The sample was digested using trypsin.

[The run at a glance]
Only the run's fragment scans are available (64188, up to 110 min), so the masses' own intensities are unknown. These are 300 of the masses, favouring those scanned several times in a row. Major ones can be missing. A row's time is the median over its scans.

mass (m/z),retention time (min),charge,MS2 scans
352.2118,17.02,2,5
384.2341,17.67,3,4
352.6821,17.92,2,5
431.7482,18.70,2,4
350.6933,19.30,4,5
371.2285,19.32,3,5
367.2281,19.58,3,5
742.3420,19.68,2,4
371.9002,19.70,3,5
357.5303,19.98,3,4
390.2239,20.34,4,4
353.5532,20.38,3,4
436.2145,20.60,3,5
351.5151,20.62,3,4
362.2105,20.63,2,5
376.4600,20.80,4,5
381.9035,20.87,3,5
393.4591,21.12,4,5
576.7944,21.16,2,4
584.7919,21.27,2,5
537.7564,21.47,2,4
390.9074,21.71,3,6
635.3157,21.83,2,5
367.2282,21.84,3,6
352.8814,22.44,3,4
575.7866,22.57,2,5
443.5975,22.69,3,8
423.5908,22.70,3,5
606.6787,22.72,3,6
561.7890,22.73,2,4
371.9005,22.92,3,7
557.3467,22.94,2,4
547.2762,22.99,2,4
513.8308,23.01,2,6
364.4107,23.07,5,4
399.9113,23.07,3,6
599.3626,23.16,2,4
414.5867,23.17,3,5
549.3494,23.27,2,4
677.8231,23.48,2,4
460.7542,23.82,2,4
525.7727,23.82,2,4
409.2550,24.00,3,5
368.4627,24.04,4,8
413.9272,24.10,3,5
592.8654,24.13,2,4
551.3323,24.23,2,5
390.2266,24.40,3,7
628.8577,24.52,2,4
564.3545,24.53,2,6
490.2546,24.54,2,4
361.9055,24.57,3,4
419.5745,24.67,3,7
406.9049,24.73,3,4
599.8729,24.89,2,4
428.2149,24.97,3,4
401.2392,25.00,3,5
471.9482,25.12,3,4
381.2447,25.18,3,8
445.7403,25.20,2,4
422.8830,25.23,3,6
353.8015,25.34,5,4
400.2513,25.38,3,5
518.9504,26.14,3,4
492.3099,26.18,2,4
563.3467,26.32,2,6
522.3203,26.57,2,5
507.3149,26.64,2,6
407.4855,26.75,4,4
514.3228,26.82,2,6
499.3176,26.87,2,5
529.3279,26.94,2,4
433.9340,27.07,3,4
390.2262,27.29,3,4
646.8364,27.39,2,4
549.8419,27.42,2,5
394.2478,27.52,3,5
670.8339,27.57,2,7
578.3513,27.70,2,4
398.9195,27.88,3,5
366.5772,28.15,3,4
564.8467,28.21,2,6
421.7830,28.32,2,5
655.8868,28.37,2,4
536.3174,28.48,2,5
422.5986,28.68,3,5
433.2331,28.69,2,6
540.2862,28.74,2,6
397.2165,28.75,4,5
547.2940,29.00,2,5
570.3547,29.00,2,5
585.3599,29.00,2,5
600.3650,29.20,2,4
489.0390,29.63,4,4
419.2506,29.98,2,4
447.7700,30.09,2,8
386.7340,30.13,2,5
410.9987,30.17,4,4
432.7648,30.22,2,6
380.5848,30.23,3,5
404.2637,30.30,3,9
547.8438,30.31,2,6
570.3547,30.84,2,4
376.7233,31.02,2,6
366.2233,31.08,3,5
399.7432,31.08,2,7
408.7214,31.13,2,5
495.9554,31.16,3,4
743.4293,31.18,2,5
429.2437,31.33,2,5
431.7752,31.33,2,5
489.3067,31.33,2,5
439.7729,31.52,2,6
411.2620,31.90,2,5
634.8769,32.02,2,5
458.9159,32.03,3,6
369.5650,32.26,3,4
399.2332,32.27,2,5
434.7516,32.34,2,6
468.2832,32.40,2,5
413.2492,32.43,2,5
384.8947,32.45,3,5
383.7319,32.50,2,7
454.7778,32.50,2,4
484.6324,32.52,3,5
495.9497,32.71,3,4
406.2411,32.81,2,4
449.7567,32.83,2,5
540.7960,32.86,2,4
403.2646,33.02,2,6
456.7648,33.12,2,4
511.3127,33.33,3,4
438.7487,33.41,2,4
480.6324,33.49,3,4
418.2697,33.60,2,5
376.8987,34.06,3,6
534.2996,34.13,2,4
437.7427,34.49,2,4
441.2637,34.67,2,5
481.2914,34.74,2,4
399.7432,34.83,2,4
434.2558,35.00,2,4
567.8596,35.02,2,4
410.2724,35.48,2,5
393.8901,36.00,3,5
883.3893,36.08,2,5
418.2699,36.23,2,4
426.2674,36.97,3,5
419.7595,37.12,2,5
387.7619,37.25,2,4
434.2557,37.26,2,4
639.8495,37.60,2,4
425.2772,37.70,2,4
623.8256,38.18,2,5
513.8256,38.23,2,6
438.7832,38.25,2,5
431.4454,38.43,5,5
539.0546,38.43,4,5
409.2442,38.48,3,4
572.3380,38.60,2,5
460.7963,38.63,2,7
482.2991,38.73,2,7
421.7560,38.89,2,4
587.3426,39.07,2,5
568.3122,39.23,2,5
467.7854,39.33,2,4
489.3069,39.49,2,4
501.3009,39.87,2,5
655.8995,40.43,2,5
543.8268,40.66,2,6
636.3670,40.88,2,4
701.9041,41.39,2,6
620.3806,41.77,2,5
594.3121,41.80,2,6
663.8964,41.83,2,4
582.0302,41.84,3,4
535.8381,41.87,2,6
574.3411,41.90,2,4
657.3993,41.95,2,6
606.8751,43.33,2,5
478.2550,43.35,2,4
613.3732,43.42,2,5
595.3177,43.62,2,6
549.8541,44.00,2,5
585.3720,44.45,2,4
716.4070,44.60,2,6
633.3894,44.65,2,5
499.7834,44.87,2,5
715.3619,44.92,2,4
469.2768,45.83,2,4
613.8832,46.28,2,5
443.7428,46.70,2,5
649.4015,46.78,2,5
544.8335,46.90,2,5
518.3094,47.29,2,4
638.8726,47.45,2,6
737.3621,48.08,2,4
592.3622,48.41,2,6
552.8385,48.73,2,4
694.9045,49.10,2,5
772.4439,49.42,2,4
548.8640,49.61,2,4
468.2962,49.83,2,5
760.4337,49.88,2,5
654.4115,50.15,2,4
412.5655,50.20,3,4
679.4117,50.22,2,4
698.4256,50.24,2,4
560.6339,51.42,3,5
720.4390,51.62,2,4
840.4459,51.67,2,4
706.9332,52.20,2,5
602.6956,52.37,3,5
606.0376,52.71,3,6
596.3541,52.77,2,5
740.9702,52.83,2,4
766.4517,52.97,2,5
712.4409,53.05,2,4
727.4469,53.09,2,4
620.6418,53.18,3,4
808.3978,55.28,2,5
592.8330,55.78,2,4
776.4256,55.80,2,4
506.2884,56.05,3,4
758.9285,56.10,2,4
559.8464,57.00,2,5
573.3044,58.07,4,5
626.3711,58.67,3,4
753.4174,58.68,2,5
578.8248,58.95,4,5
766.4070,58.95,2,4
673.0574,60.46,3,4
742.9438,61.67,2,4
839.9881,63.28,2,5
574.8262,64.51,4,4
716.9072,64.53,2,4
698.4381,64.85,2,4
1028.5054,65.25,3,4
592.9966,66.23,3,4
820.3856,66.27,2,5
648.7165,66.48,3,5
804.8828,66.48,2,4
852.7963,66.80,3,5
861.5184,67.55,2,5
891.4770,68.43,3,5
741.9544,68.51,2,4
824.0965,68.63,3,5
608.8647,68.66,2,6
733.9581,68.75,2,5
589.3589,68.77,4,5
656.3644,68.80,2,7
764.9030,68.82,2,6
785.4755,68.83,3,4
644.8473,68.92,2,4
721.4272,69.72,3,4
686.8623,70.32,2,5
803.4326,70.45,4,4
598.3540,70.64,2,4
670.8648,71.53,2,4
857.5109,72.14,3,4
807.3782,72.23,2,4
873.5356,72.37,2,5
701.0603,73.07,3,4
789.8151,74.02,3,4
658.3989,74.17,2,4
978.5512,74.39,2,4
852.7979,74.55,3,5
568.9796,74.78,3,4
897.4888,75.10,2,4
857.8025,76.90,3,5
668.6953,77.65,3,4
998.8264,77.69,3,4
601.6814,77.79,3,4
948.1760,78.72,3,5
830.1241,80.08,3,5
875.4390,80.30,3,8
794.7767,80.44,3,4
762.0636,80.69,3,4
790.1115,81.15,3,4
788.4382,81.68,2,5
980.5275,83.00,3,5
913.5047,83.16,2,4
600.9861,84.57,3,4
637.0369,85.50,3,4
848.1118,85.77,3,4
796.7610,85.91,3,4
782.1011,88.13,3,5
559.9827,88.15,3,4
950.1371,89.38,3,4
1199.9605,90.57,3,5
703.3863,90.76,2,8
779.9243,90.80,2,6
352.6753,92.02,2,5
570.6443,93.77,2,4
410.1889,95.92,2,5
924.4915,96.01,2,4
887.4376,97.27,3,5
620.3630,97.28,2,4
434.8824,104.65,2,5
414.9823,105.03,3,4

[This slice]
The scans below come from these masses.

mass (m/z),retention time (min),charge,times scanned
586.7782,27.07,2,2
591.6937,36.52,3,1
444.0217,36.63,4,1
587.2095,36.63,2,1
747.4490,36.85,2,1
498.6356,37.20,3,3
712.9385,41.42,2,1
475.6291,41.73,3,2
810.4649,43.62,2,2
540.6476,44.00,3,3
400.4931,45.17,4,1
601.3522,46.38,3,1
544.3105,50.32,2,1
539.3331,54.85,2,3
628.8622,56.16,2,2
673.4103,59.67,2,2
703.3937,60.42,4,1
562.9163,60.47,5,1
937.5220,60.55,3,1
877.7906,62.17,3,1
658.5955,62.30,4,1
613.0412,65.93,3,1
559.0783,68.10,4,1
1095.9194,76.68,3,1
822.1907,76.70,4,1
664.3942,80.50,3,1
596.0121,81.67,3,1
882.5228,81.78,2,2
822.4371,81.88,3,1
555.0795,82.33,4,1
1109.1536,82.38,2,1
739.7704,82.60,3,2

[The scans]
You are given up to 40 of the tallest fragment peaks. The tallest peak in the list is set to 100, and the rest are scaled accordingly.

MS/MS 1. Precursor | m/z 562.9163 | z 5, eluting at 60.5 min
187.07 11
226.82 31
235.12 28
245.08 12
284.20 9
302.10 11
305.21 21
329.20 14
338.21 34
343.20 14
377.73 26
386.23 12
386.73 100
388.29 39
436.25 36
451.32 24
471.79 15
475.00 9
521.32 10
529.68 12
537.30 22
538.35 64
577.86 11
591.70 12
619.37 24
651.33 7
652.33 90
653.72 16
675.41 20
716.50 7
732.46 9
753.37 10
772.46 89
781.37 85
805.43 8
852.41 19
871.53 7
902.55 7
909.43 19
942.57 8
Assignments: 451.32: y1 +K[+304.2071] | 538.35: y2 +S | 675.41: y3 +H | 338.21: y3++ | 772.46: y4 +P | 386.73: y4++ | 871.53: y5 +V | 942.57: y6 +A | 471.79: y6++ | 521.32: y7++ +V | 577.86: y8++ +L | 529.68: y9+++ +K[+304.2071] | 591.70: y11+++ +DA | 653.72: y13+++ +GE | 436.25: b1 +[+304.2071]-M | 537.30: b2 +T | 652.33: b3 +D | 781.37: b4 +E | 852.41: b5 +A | 909.43: b6 +G | 329.20: y3-H2O++ | 377.73: y4-H2O++ | 753.37: a4 | 187.07: internal GE | 235.12: internal PH | 245.08: internal DE | 284.20: internal LVA | 302.10: internal GED | 619.37: internal DAK[+304.2071] | 716.50: internal AK[+304.2071]LV | 732.46: internal DAK[+304.2071]L | 305.21: whole tag
Best candidate: [+304.2071]-MTDEAGEDAK[+304.2071]LVAVPHSK[+304.2071] (prob. 99%)

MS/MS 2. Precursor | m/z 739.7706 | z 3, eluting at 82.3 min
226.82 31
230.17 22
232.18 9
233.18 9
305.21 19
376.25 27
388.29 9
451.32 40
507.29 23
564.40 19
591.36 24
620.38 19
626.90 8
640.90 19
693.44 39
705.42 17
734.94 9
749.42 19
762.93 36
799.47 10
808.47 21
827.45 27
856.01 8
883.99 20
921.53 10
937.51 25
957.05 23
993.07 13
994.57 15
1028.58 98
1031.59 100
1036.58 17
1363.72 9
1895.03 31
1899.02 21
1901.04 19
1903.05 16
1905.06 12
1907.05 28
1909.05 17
Assignments: 451.32: y1 +K[+304.2071] | 564.40: y2 +L | 693.44: y3 +E | 808.47: y4 +D | 937.51: y5 +E | 1036.58: y6 +V | 734.94: y7++ +K[+304.2071] | 799.47: y8++ +E | 856.01: y9++ +I | 921.53: y10++ +M | 376.25: b1 +[+304.2071]-A | 507.29: b2 +M | 620.38: b3 +I | 749.42: b4 +E | 591.36: b5++ +K[+304.2071] | 640.90: b6++ +V | 705.42: b7++ +E | 762.93: b8++ +D | 827.45: b9++ +E | 883.99: b10++ +L | 305.21: whole tag
Best candidate: [+304.2071]-AMIEK[+304.2071]VEDELK[+304.2071] (prob. 99%)

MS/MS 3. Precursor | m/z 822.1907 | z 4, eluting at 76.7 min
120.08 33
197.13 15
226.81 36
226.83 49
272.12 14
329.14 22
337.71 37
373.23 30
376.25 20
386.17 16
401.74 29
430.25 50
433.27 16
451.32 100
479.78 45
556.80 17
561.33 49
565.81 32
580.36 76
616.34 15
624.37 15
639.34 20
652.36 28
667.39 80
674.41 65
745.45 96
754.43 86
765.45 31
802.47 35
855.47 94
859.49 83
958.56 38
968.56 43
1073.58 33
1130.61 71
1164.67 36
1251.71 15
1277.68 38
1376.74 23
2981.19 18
Assignments: 451.32: y1 +K[+304.2071] | 580.36: y2 +E | 667.39: y3 +S | 754.43: y4 +S | 855.47: y5 +T | 968.56: y6 +L | 1164.67: y8 +PV | 1251.71: y9 +S | 433.27: b1 +[+304.2071]-Q | 561.33: b2 +Q | 674.41: b3 +L | 745.45: b4 +A | 802.47: b5 +G | 859.49: b6 +G | 958.56: b7 +V | 1073.58: b8 +D | 1130.61: b9 +G | 1277.68: b10 +F | 1376.74: b11 +V | 197.13: internal PV | 272.12: internal GVD | 329.14: internal GGVD | 120.08: immonium F
Best candidate: [+304.2071]-QQLAGGVDGFVVNGTTGESPVLTSSEK[+304.2071] (prob. 99%)

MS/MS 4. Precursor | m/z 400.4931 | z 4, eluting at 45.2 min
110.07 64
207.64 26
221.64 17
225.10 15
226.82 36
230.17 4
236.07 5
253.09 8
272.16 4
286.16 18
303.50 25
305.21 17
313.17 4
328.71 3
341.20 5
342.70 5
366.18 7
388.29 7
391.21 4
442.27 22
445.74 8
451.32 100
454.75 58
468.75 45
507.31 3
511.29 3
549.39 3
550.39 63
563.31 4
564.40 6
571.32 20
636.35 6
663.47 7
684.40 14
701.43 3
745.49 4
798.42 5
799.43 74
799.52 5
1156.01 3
Assignments: 451.32: y1 +K[+304.2071] | 550.39: y2 +V | 663.47: y3 +I | 442.27: b1 +[+304.2071]-H | 221.64: b1++ | 571.32: b2 +E | 286.16: b2++ | 684.40: b3 +I | 342.70: b3++ | 799.43: b4 +D | 468.75: b5++ +H | 391.21: b4-H2O++ | 225.10: internal DH-CO | 253.09: internal DH | 366.18: internal IDH | 110.07: immonium H | 305.21: whole tag
Best candidate: [+304.2071]-HEIDHIVK[+304.2071] (prob. 99%)

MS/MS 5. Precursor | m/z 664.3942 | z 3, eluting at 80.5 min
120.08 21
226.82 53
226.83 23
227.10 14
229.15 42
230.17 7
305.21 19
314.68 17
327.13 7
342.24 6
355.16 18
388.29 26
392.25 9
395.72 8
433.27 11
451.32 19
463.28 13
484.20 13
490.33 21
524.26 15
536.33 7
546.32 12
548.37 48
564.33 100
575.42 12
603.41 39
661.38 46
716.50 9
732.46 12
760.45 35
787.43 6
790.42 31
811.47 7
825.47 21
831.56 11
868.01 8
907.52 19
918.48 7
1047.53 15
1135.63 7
Assignments: 229.15: y2 +PL | 342.24: y3 +L | 831.56: y5 +GK[+304.2071] | 392.25: b1 +[+304.2071]-S | 463.28: b2 +A | 564.33: b3 +T | 661.38: b4 +P | 790.42: b5 +E | 918.48: b6 +Q | 1047.53: b7 +E | 825.47: b10++ +LGK[+304.2071] | 546.32: b3-H2O | 536.33: a3 | 355.16: internal PEQ | 484.20: internal PEQE | 603.41: internal LGK[+304.2071] | 716.50: internal LGK[+304.2071]L | 732.46: internal ELGK[+304.2071] | 305.21: whole tag
Best candidate: [+304.2071]-SATPEQELGK[+304.2071]LPL (prob. 99%)

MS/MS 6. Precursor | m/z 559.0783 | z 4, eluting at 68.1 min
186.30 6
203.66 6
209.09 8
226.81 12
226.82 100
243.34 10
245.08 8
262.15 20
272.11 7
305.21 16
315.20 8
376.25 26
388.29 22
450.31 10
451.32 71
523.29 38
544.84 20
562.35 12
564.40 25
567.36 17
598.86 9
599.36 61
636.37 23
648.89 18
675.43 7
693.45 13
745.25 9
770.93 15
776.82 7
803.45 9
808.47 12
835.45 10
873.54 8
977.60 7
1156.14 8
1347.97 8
Compared with scan 2, the neutral mass is about 15.99 Da heavier. Shared peaks include scan 2's b1, y1, y2, y3 and y4. Shifted by that mass, divided by the ion's charge: scan 2's b2 to 523.29, b3 to 636.37, b5++ to 599.36, b6++ to 648.89, b8++ to 770.93.
Assignments: 451.32: y1 +K[+304.2071] | 564.40: y2 +L | 693.45: y3 +E | 808.47: y4 +D | 376.25: b1 +[+304.2071]-A | 523.29: b2 +M[+15.9949] | 636.37: b3 +I | 599.36: b5++ +EK[+304.2071] | 648.89: b6++ +V | 770.93: b8++ +ED | 835.45: b9++ +E | 675.43: y3-H2O | 245.08: internal ED | 562.35: internal EK[+304.2071] | 305.21: whole tag
Best candidate: [+304.2071]-AM[+15.9949]IEK[+304.2071]VEDELK[+304.2071] (prob. 99%)

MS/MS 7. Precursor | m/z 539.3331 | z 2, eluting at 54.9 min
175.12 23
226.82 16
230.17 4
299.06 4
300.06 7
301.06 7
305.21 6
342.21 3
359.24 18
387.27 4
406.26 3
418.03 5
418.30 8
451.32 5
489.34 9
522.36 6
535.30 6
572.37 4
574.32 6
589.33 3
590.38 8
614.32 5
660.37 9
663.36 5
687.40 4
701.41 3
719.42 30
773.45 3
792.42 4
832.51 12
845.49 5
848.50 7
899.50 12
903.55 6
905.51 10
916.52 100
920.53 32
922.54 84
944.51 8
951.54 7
Assignments: 175.12: y1 +R | 359.24: y3 +LA | 589.33: y5 +TE | 660.37: y6 +A | 418.30: b1 +[+304.2071]-L | 489.34: b2 +A | 590.38: b3 +T | 719.42: b4 +E | 832.51: b5 +L | 903.55: b6 +A | 342.21: y3-NH3 | 572.37: b3-H2O | 701.41: b4-H2O | 305.21: whole tag
Best candidate: [+304.2071]-LATELAR (prob. 99%)

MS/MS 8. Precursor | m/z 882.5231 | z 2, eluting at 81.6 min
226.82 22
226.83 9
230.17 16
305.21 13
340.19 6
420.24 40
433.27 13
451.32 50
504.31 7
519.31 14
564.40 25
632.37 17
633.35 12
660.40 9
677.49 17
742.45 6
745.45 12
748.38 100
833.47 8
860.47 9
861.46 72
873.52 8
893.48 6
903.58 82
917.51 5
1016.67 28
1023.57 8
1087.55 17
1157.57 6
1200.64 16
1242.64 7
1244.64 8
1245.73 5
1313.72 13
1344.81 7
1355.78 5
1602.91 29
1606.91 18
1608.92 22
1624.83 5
Assignments: 451.32: y1 +K[+304.2071] | 564.40: y2 +L | 677.49: y3 +L | 903.58: y5 +PE | 1016.67: y6 +L | 1245.73: y8 +ND | 1344.81: y9 +V | 420.24: b1 +[+304.2071]-D | 519.31: b2 +V | 633.35: b3 +N | 748.38: b4 +D | 861.46: b5 +L | 1087.55: b7 +PE | 1200.64: b8 +L | 1313.72: b9 +L | 833.47: a5 | 873.52: precursor-H2O++ | 340.19: internal LPE | 305.21: whole tag
Best candidate: [+304.2071]-DVNDLPELLK[+304.2071] (prob. 99%)

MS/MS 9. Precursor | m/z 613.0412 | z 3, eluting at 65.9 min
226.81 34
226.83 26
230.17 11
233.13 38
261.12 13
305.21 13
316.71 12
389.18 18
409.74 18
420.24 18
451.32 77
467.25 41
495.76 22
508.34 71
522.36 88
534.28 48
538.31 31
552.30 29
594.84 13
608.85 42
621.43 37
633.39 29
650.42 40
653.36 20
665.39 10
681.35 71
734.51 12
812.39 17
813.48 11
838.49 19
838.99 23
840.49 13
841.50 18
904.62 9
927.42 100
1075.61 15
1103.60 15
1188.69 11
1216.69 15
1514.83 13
Assignments: 451.32: y1 +K[+304.2071] | 508.34: y2 +G | 621.43: y3 +I | 734.51: y4 +L | 904.62: y6 +GI | 409.74: b4++ | 467.25: b5++ +D | 495.76: b6++ +G | 1103.60: b7 +I | 552.30: b7++ | 1216.69: b8 +L | 608.85: b8++ | 665.39: b9++ +I | 1075.61: a7 | 1188.69: a8 | 305.21: whole tag
Best candidate: [+304.2071]-RLEDDGILIGK[+304.2071] (prob. 50%); [+304.2071]-RLEDDGILLGK[+304.2071] (prob. 50%)
Probable co-eluting peptide: [+304.2071]-DNFMDPYQAK[+304.2071] (3+, m/z 612.99): 522.36: y2 | 534.28: b2 | 650.42: y3 | 681.35: b3 | 812.39: b4 | 813.48: y4 | 927.42: b5

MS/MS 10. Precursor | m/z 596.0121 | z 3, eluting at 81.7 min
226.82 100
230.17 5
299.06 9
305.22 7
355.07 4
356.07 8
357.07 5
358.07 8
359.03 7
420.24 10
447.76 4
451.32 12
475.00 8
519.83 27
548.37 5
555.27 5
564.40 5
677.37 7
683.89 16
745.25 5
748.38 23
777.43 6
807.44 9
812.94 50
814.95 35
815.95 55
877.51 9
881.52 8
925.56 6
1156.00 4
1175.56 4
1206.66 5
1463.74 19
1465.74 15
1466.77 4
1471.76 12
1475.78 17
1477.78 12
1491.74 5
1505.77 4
Against scan 8, this peptide measures about 21.98 Da heavier. Recurring here: that scan's b1, b4, y1 and y2. Moved by the same mass: that scan's y5 to 925.56.
Assignments: 451.32: y1 +K[+304.2071] | 564.40: y2 +L | 925.56: y5 +PE[+21.9819]L | 519.83: y6++ +L | 683.89: y9++ +VND | 420.24: b1 +[+304.2071]-D | 748.38: b4 +VND | 305.22: whole tag
Best candidate: [+304.2071]-DVNDLPELLK[+304.2071] with a sodium ion in place of a proton (+21.982 Da) (unlocalised) (prob. 90%)

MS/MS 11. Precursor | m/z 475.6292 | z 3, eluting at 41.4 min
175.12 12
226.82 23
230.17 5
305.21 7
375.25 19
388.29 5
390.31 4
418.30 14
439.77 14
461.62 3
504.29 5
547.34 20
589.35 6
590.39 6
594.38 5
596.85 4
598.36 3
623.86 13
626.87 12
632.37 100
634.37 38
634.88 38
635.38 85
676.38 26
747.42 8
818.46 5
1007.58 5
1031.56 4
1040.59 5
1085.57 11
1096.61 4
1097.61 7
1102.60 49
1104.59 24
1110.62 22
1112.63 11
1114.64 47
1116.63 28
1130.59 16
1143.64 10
Assignments: 175.12: y1 +R | 375.25: y4++ +AAK[+304.2071] | 439.77: y5++ +E | 1007.58: y6 +E | 504.29: y6++ | 418.30: b1 +[+304.2071]-L | 547.34: b2 +E | 676.38: b3 +E | 747.42: b4 +A | 818.46: b5 +A | 590.39: y2-NH3 | 390.31: a1 | 305.21: whole tag
Best candidate: [+304.2071]-LEEAAK[+304.2071]R (prob. 99%)

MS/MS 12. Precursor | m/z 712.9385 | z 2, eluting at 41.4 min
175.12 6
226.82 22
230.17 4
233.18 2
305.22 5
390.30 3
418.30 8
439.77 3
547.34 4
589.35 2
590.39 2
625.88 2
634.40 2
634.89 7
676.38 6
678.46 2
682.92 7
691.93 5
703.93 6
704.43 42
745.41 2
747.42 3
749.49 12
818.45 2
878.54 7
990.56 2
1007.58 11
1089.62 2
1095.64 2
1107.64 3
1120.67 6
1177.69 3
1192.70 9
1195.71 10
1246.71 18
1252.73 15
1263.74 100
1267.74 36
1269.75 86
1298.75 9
The same neutral mass as scan 11, at another charge and at about the same time. The peaks in common include that scan's b1, b2, b3, b4, b5, y1, y5++ and y6.
Assignments: 175.12: y1 +R | 678.46: y3 +AK[+304.2071] | 749.49: y4 +A | 878.54: y5 +E | 439.77: y5++ | 1007.58: y6 +E | 418.30: b1 +[+304.2071]-L | 547.34: b2 +E | 676.38: b3 +E | 747.42: b4 +A | 818.45: b5 +A | 625.88: b6++ +K[+304.2071] | 590.39: y2-NH3 | 990.56: y6-NH3 | 390.30: a1 | 703.93: precursor-H2O++ | 704.43: precursor-NH3++ | 305.22: whole tag
Best candidate: [+304.2071]-LEEAAK[+304.2071]R (prob. 99%)

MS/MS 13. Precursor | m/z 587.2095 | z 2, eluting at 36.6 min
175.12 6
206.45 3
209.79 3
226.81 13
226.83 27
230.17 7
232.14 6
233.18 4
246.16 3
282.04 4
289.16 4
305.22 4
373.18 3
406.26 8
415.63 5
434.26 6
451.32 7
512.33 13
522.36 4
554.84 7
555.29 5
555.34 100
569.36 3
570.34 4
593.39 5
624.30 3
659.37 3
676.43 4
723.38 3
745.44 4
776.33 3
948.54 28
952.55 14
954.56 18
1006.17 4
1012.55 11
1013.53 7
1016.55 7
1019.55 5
Assignments: nothing assigned
Best candidate: unidentified

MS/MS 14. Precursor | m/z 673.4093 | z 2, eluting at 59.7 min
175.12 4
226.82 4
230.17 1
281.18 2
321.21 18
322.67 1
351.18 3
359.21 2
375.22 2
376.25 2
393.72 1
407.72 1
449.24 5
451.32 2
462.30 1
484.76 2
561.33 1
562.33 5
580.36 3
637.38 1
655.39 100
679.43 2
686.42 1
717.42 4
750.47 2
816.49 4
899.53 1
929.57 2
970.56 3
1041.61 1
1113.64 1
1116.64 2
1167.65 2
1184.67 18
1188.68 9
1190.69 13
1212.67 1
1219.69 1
Assignments: 175.12: y1 +R | 686.42: y6 | 899.53: y8 +NV | 970.56: y9 +A | 376.25: b1 +[+304.2071]-A | 561.33: b3 +AN | 717.42: b5 +VG | 816.49: b6 +V | 929.57: b7 +I
Best candidate: [+304.2071]-AANVGVIIER (prob. 90%)

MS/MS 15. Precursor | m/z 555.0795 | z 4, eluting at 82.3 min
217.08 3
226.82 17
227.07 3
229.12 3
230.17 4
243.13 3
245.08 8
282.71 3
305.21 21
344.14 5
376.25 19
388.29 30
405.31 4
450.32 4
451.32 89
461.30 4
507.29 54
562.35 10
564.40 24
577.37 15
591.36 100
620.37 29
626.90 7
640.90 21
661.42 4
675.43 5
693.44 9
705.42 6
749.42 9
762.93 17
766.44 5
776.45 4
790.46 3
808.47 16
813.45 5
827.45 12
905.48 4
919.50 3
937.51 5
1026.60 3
The same neutral mass as scan 2, at another charge and at about the same time. The peaks in common include that scan's b7++, b8++, b9++, y1, y2, y3, y4 and y5.
Assignments: 451.32: y1 +K[+304.2071] | 564.40: y2 +L | 282.71: y2++ | 693.44: y3 +E | 808.47: y4 +D | 937.51: y5 +E | 376.25: b1 +[+304.2071]-A | 507.29: b2 +M | 620.37: b3 +I | 749.42: b4 +E | 591.36: b5++ +K[+304.2071] | 640.90: b6++ +V | 705.42: b7++ +E | 762.93: b8++ +D | 827.45: b9++ +E | 675.43: y3-H2O | 790.46: y4-H2O | 919.50: y5-H2O | 217.08: internal ED-CO | 227.07: internal ED-H2O | 229.12: internal VE | 243.13: internal IE | 245.08: internal ED | 344.14: internal VED | 562.35: internal EK[+304.2071] | 661.42: internal EK[+304.2071]V | 776.45: internal K[+304.2071]VED | 305.21: whole tag
Best candidate: [+304.2071]-AMIEK[+304.2071]VEDELK[+304.2071] (prob. 99%)

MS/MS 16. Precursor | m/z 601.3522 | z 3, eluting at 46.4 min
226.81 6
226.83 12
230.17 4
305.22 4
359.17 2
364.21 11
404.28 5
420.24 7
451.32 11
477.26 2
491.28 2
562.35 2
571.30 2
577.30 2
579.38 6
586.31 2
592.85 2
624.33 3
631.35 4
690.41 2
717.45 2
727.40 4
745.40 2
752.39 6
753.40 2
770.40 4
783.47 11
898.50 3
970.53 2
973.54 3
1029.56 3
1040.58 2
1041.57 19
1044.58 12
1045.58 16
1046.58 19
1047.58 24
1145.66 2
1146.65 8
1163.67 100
Assignments: 451.32: y1 +K[+304.2071] | 579.38: y2 +Q | 631.35: y9++ | 404.28: b1 +[+304.2071]-V | 727.40: b4 +HAD | 364.21: b4++ | 562.35: y2-NH3 | 690.41: y3-NH3 | 305.22: whole tag
Best candidate: [+304.2071]-VHADIPSAQQK[+304.2071] (prob. 90%)

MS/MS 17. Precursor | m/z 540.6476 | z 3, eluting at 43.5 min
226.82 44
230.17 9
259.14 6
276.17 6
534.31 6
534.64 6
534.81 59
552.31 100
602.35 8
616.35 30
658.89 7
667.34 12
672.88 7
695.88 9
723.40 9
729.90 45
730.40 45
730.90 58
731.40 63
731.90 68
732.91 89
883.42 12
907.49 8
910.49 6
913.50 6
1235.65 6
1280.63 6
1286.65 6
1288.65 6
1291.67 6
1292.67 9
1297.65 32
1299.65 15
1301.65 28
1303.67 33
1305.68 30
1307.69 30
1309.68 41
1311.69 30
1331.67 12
Assignments: 276.17: y2 +TR | 552.31: y4 +YL | 667.34: y5 +D | 883.42: y7 +SE | 534.81: b4++ | 616.35: b5++ +Y | 672.88: b6++ +L | 259.14: y2-NH3 | 534.64: precursor-H2O+++
Best candidate: [+304.2071]-K[+304.2071]SEDYLTR (prob. 99%)

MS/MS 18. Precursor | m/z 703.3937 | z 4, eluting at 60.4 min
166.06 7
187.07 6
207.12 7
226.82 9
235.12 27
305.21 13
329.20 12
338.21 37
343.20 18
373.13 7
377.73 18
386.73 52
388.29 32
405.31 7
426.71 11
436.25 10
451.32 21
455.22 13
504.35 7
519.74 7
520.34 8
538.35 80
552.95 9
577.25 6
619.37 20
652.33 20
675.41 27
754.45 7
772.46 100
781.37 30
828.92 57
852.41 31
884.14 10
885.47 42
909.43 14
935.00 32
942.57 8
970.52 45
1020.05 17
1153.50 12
The same neutral mass as scan 1, at another charge and at about the same time. The peaks in common include scan 1's b6, y1, y2, y3, y3++, y4, y4++ and y6.
Assignments: 451.32: y1 +K[+304.2071] | 538.35: y2 +S | 675.41: y3 +H | 338.21: y3++ | 772.46: y4 +P | 386.73: y4++ | 942.57: y6 +AV | 436.25: b1 +[+304.2071]-M | 652.33: b3 +TD | 781.37: b4 +E | 852.41: b5 +A | 909.43: b6 +G | 1153.50: b8 +ED | 828.92: b10++ +AK[+304.2071] | 885.47: b11++ +L | 935.00: b12++ +V | 970.52: b13++ +A | 1020.05: b14++ +V | 520.34: y2-H2O | 329.20: y3-H2O++ | 754.45: y4-H2O | 377.73: y4-H2O++ | 187.07: internal GE | 207.12: internal PH-CO | 235.12: internal PH | 373.13: internal DEAG | 504.35: internal AK[+304.2071] | 619.37: internal DAK[+304.2071] | 305.21: whole tag
Best candidate: [+304.2071]-MTDEAGEDAK[+304.2071]LVAVPHSK[+304.2071] (prob. 99%)

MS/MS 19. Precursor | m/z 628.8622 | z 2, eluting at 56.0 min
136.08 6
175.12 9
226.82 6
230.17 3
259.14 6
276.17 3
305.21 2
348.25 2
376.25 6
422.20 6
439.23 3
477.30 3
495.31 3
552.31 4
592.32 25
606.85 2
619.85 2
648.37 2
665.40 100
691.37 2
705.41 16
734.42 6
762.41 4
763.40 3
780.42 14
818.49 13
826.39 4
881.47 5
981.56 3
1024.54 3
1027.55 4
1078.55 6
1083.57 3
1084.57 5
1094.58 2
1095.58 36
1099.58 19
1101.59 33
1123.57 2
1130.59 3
Assignments: 175.12: y1 +R | 276.17: y2 +T | 439.23: y3 +Y | 552.31: y4 +L | 665.40: y5 +L | 780.42: y6 +N[+0.9840] | 881.47: y7 +T | 376.25: b1 +[+304.2071]-A | 477.30: b2 +T | 592.32: b3 +N[+0.9840] | 705.41: b4 +L | 818.49: b5 +L | 981.56: b6 +Y | 259.14: y2-NH3 | 422.20: y3-NH3 | 648.37: y5-NH3 | 762.41: y6-H2O | 763.40: y6-NH3 | 348.25: a1 | 619.85: precursor-H2O++ | 136.08: immonium Y | 305.21: whole tag
Best candidate: [+304.2071]-ATN[+0.9840]LLYTR (prob. 99%)

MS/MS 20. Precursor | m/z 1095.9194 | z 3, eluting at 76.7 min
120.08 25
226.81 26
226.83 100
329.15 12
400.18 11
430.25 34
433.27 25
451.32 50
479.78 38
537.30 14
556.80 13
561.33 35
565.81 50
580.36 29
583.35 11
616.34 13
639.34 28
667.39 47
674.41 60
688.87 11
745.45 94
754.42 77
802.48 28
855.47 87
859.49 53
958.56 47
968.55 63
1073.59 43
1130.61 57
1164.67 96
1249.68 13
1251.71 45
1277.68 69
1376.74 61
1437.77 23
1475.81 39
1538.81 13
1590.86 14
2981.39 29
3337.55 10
The same neutral mass as scan 3, in a different charge state and at about the same time. The peaks in common include scan 3's y1, y2, y3, y4, y5, y6, y8 and y9.
Assignments: 451.32: y1 +K[+304.2071] | 580.36: y2 +E | 667.39: y3 +S | 754.42: y4 +S | 855.47: y5 +T | 968.55: y6 +L | 1164.67: y8 +PV | 1251.71: y9 +S | 1437.77: y11 +GE | 1538.81: y12 +T | 433.27: b1 +[+304.2071]-Q | 561.33: b2 +Q | 674.41: b3 +L | 745.45: b4 +A | 802.48: b5 +G | 859.49: b6 +G | 958.56: b7 +V | 1073.59: b8 +D | 1130.61: b9 +G | 1277.68: b10 +F | 1376.74: b11 +V | 1475.81: b12 +V | 1249.68: a10 | 329.15: internal GGVD | 120.08: immonium F
Best candidate: [+304.2071]-QQLAGGVDGFVVNGTTGESPVLTSSEK[+304.2071] (prob. 99%)

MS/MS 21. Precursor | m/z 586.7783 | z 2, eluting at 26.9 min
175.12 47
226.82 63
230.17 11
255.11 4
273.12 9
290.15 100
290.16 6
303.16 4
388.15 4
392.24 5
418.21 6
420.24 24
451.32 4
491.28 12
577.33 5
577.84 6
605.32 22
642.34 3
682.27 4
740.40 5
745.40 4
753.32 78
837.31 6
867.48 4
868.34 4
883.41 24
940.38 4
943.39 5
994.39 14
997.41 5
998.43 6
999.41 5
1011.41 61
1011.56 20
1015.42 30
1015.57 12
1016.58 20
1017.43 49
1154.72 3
Assignments: 175.12: y1 +R | 290.15: y2 +D | 682.27: y5 +NYD | 753.32: y6 +A | 420.24: b1 +[+304.2071]-D | 491.28: b2 +A | 605.32: b3 +N | 883.41: b5 +YD | 998.43: b6 +D | 273.12: y2-NH3 | 388.15: y3-NH3 | 392.24: a1 | 577.33: a3
Best candidate: [+304.2071]-DANYDDR (prob. 60%); none of these (prob. 40%)

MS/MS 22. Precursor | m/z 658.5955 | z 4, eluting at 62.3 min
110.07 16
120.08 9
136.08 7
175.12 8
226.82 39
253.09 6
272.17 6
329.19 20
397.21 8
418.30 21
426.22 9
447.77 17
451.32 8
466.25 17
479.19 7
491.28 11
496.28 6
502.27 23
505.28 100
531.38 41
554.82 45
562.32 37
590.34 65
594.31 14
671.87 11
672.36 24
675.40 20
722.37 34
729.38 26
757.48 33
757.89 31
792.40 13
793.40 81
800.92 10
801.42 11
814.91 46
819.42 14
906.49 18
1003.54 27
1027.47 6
Assignments: 175.12: y1 +R | 272.17: y2 +P | 329.19: y3 +G | 466.25: y4 +H | 594.31: y5 +Q | 722.37: y6 +Q | 793.40: y7 +A | 397.21: y7++ | 906.49: y8 +L | 1003.54: y9 +P | 502.27: y9++ | 418.30: b1 +[+304.2071]-L | 531.38: b2 +L | 757.48: b4 +PE | 447.77: b5++ +H | 505.28: b6++ +D | 554.82: b7++ +V | 590.34: b8++ +A | 671.87: b9++ +Y | 729.38: b10++ +D | 757.89: b11++ +G | 814.91: b12++ +N | 496.28: b6-H2O++ | 253.09: internal HD | 479.19: internal PEHD | 110.07: immonium H | 136.08: immonium Y
Best candidate: [+304.2071]-LLPEHDVAYDGNPLAQQHGPR (prob. 99%)

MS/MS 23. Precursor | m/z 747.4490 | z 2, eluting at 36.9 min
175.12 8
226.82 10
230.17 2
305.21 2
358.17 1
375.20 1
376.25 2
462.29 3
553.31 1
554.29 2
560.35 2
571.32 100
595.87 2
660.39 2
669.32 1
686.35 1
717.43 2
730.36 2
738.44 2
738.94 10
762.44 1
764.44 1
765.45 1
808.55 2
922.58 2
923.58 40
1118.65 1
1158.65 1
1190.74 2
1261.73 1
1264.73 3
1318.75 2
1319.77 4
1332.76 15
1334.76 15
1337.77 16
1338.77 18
Assignments: 175.12: y1 +R | 375.20: y3 +AE | 571.32: y5 +PV | 686.35: y6 +D | 1118.65: y7 +K[+304.2071] | 376.25: b1 +[+304.2071]-A | 808.55: b2 +K[+304.2071] | 923.58: b3 +D | 560.35: b5++ +PV | 1190.74: b6 +A | 595.87: b6++ | 660.39: b7++ +E | 358.17: y3-NH3 | 553.31: y5-H2O | 554.29: y5-NH3 | 669.32: y6-NH3 | 738.44: precursor-H2O++ | 738.94: precursor-NH3++ | 305.21: whole tag
Best candidate: [+304.2071]-AK[+304.2071]DPVAER (prob. 99%)

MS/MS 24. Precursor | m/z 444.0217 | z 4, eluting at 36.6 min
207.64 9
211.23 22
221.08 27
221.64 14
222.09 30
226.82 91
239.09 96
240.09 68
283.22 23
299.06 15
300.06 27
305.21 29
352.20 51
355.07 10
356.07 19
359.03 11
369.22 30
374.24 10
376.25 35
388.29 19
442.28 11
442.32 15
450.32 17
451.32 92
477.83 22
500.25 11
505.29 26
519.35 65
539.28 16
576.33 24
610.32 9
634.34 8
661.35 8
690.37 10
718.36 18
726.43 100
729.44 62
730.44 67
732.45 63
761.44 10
Assignments: 451.32: y1 +K[+304.2071] | 442.32: y2++ +K[+304.2071] | 477.83: y3++ +A | 376.25: b1 +[+304.2071]-A | 505.29: b2 +E | 576.33: b3 +A | 690.37: b4 +N | 305.21: whole tag
Best candidate: [+304.2071]-AEANEAK[+304.2071]K[+304.2071] (prob. 99%)

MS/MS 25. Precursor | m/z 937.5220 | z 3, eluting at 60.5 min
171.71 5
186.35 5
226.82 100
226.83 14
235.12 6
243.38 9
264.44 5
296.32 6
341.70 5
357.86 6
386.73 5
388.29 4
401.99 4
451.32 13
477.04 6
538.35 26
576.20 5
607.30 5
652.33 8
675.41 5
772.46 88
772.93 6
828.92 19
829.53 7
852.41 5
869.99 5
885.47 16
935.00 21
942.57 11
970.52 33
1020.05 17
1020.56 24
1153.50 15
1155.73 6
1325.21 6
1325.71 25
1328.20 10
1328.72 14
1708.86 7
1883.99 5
The same neutral mass as scan 1, in a different charge state and at about the same time. The peaks in common include scan 1's b3, b5, y1, y2, y3, y4, y4++ and y6.
Assignments: 451.32: y1 +K[+304.2071] | 538.35: y2 +S | 675.41: y3 +H | 772.46: y4 +P | 386.73: y4++ | 942.57: y6 +AV | 829.53: y10++ | 652.33: b3 +[+304.2071]-MTD | 852.41: b5 +EA | 1153.50: b8 +GED | 828.92: b10++ +AK[+304.2071] | 885.47: b11++ +L | 935.00: b12++ +V | 970.52: b13++ +A | 1020.05: b14++ +V | 235.12: internal PH | 1020.56: b14++ isotope
Best candidate: [+304.2071]-MTDEAGEDAK[+304.2071]LVAVPHSK[+304.2071] (prob. 99%)

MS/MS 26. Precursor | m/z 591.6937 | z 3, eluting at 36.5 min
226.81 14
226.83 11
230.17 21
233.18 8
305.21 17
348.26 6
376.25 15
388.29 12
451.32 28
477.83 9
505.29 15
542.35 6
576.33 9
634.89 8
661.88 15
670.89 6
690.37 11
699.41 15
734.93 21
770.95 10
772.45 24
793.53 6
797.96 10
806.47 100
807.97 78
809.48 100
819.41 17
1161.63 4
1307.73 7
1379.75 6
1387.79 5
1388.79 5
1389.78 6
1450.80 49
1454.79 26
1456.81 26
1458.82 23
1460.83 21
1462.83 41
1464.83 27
The same neutral mass as scan 24, in a different charge state and at about the same time. Recurring here: scan 24's b1, b2, b3, b4, y1 and y3++.
Assignments: 451.32: y1 +K[+304.2071] | 477.83: y3++ +AK[+304.2071] | 542.35: y4++ +E | 634.89: y6++ +AN | 699.41: y7++ +E | 376.25: b1 +[+304.2071]-A | 505.29: b2 +E | 576.33: b3 +A | 690.37: b4 +N | 819.41: b5 +E | 661.88: b7++ +AK[+304.2071] | 348.26: a1 | 305.21: whole tag
Best candidate: [+304.2071]-AEANEAK[+304.2071]K[+304.2071] (prob. 99%)

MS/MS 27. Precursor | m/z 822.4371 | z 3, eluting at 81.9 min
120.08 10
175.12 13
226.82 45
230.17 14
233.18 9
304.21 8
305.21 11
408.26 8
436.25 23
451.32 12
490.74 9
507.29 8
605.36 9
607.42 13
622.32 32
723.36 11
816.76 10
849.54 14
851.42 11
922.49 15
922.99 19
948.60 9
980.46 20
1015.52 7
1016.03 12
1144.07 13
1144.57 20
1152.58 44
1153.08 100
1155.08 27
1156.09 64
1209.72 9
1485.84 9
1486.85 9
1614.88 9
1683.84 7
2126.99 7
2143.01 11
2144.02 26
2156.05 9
Assignments: 175.12: y1 +R | 607.42: y2 +K[+304.2071] | 304.21: y2++ | 849.54: y4 +LE | 948.60: y5 +V | 1209.72: y7 +NF | 605.36: y7++ | 1485.84: y9 +FE | 1614.88: y10 +E | 922.49: y12++ +TQ | 1015.52: y14++ +AD | 436.25: b1 +[+304.2071]-M | 507.29: b2 +A | 622.32: b3 +D | 723.36: b4 +T | 851.42: b5 +Q | 980.46: b6 +E | 408.26: a1 | 816.76: precursor-NH3+++ | 120.08: immonium F | 305.21: whole tag | 922.99: y12++ isotope | 1016.03: y14++ isotope | 1486.85: y9 isotope
Best candidate: [+304.2071]-MADTQEFENFVLEK[+304.2071]R (prob. 99%)

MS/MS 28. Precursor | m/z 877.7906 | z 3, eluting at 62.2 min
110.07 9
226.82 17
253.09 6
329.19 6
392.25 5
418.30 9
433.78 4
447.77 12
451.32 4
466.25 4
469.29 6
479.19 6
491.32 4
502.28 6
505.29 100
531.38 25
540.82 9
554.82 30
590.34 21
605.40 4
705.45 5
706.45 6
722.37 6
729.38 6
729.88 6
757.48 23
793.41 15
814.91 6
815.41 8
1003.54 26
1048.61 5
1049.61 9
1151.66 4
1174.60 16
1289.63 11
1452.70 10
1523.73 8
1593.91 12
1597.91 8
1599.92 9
Same neutral mass as scan 22, at another charge and at about the same time. Recurring here: that scan's b10++, b12++, y3, y4, y6, y7, y9 and y9++.
Assignments: 329.19: y3 +GPR | 466.25: y4 +H | 722.37: y6 +QQ | 793.41: y7 +A | 1003.54: y9 +PL | 502.28: y9++ | 1174.60: y11 +GN | 1289.63: y12 +D | 1452.70: y13 +Y | 1523.73: y14 +A | 418.30: b1 +[+304.2071]-L | 531.38: b2 +L | 757.48: b4 +PE | 447.77: b5++ +H | 505.29: b6++ +D | 554.82: b7++ +V | 590.34: b8++ +A | 729.38: b10++ +YD | 814.91: b12++ +GN | 253.09: internal HD | 479.19: internal PEHD | 110.07: immonium H | 729.88: b10++ isotope | 815.41: b12++ isotope
Best candidate: [+304.2071]-LLPEHDVAYDGNPLAQQHGPR (prob. 99%)

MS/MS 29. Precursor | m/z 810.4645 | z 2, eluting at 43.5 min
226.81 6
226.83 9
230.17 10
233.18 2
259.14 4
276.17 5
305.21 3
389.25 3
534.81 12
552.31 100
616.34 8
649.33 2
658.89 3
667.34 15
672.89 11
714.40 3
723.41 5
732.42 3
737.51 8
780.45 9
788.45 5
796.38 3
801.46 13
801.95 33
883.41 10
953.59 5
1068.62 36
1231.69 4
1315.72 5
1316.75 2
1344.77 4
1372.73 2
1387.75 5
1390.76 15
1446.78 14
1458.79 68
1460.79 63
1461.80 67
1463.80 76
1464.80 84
Same neutral mass as scan 17, in a different charge state and at about the same time. Shared peaks include scan 17's b4++, b5++, b6++, y2, y4, y5 and y7.
Assignments: 276.17: y2 +TR | 389.25: y3 +L | 552.31: y4 +Y | 667.34: y5 +D | 796.38: y6 +E | 883.41: y7 +S | 737.51: b1 +[+304.2071]-K[+304.2071] | 953.59: b3 +SE | 1068.62: b4 +D | 534.81: b4++ | 1231.69: b5 +Y | 616.34: b5++ | 1344.77: b6 +L | 672.89: b6++ | 723.41: b7++ +T | 259.14: y2-NH3 | 649.33: y5-H2O | 714.40: b7-H2O++ | 801.46: precursor-H2O++ | 801.95: precursor-NH3++ | 305.21: whole tag
Best candidate: [+304.2071]-K[+304.2071]SEDYLTR (prob. 99%)

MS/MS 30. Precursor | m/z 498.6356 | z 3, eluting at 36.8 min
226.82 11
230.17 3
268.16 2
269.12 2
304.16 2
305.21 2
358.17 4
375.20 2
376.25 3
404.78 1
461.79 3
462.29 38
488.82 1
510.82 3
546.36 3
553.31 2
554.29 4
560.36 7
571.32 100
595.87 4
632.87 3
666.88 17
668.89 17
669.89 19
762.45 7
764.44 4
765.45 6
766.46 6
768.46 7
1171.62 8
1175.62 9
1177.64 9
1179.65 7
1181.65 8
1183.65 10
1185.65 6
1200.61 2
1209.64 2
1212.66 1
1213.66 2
Same neutral mass as scan 23, in a different charge state and at about the same time. Shared peaks include scan 23's b1, b5++, b6++, y3 and y5.
Assignments: 304.16: y2 +ER | 375.20: y3 +A | 571.32: y5 +PV | 376.25: b1 +[+304.2071]-A | 404.78: b2++ +K[+304.2071] | 462.29: b3++ +D | 510.82: b4++ +P | 560.36: b5++ +V | 595.87: b6++ +A | 358.17: y3-NH3 | 553.31: y5-H2O | 554.29: y5-NH3 | 268.16: internal PVA | 305.21: whole tag
Best candidate: [+304.2071]-AK[+304.2071]DPVAER (prob. 99%)

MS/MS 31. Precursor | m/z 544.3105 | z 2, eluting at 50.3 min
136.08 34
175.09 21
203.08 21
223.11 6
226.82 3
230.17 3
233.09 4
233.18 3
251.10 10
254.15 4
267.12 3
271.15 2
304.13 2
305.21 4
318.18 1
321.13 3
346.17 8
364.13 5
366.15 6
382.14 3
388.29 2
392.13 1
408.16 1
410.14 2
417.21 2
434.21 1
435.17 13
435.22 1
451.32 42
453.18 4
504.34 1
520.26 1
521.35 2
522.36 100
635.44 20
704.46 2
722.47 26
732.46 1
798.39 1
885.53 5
Assignments: 451.32: y1 +K[+304.2071] | 522.36: y2 +A | 635.44: y3 +I | 722.47: y4 +S | 885.53: y5 +Y | 203.08: b2 +AM | 366.15: b3 +Y | 453.18: b4 +S | 504.34: y2-H2O | 704.46: y4-H2O | 435.17: b4-H2O | 175.09: a2 | 223.11: internal YS-CO | 233.09: internal YS-H2O | 251.10: internal YS | 364.13: internal MYS-H2O | 382.14: internal MYS | 435.22: internal YSIA | 136.08: immonium Y | 305.21: whole tag
Best candidate: AMYSIAK[+304.2071] (prob. 98%)

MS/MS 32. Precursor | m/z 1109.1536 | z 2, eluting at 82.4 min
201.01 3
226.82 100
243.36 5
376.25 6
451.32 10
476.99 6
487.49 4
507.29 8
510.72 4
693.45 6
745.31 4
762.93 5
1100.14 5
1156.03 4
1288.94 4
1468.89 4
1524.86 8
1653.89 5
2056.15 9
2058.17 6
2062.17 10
Same neutral mass as scan 2, in a different charge state and at about the same time. Recurring here: scan 2's b1, b2, b8++, y1 and y3.
Assignments: 451.32: y1 +K[+304.2071] | 693.45: y3 +EL | 1468.89: y7 | 376.25: b1 +[+304.2071]-A | 507.29: b2 +M | 1524.86: b8 | 762.93: b8++ | 1653.89: b9 +E | 1100.14: precursor-H2O++
Best candidate: [+304.2071]-AMIEK[+304.2071]VEDELK[+304.2071] (prob. 99%)

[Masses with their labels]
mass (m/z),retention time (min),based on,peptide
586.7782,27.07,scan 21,[+304.2071]-DANYDDR (uncertain)
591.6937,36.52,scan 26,[+304.2071]-AEANEAK[+304.2071]K[+304.2071]
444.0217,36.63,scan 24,[+304.2071]-AEANEAK[+304.2071]K[+304.2071]
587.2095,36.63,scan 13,unknown
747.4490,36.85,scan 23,[+304.2071]-AK[+304.2071]DPVAER
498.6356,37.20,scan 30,[+304.2071]-AK[+304.2071]DPVAER
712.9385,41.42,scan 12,[+304.2071]-LEEAAK[+304.2071]R
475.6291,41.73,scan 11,[+304.2071]-LEEAAK[+304.2071]R
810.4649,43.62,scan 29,[+304.2071]-K[+304.2071]SEDYLTR
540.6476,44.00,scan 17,[+304.2071]-K[+304.2071]SEDYLTR
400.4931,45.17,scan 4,[+304.2071]-HEIDHIVK[+304.2071]
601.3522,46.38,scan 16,[+304.2071]-VHADIPSAQQK[+304.2071]
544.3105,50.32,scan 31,AMYSIAK[+304.2071]
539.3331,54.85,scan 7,[+304.2071]-LATELAR
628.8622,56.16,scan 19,[+304.2071]-ATN[+0.9840]LLYTR
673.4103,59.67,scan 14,[+304.2071]-AANVGVIIER
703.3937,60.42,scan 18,[+304.2071]-MTDEAGEDAK[+304.2071]LVAVPHSK[+304.2071]
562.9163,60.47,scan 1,[+304.2071]-MTDEAGEDAK[+304.2071]LVAVPHSK[+304.2071]
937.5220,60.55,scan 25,[+304.2071]-MTDEAGEDAK[+304.2071]LVAVPHSK[+304.2071]
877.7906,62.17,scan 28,[+304.2071]-LLPEHDVAYDGNPLAQQHGPR
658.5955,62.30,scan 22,[+304.2071]-LLPEHDVAYDGNPLAQQHGPR
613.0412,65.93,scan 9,[+304.2071]-RLEDDGILIGK[+304.2071] (I or L uncertain)
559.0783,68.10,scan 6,[+304.2071]-AM[+15.9949]IEK[+304.2071]VEDELK[+304.2071]
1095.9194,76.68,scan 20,[+304.2071]-QQLAGGVDGFVVNGTTGESPVLTSSEK[+304.2071]
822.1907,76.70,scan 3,[+304.2071]-QQLAGGVDGFVVNGTTGESPVLTSSEK[+304.2071]
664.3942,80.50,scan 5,[+304.2071]-SATPEQELGK[+304.2071]LPL
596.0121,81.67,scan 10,"[+304.2071]-DVNDLPELLK[+304.2071], carrying a sodium ion in place of a proton (+21.982 Da) at an undetermined site"
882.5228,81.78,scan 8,[+304.2071]-DVNDLPELLK[+304.2071]
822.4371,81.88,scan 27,[+304.2071]-MADTQEFENFVLEK[+304.2071]R
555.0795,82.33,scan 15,[+304.2071]-AMIEK[+304.2071]VEDELK[+304.2071]
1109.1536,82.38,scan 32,[+304.2071]-AMIEK[+304.2071]VEDELK[+304.2071]
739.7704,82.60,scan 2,[+304.2071]-AMIEK[+304.2071]VEDELK[+304.2071]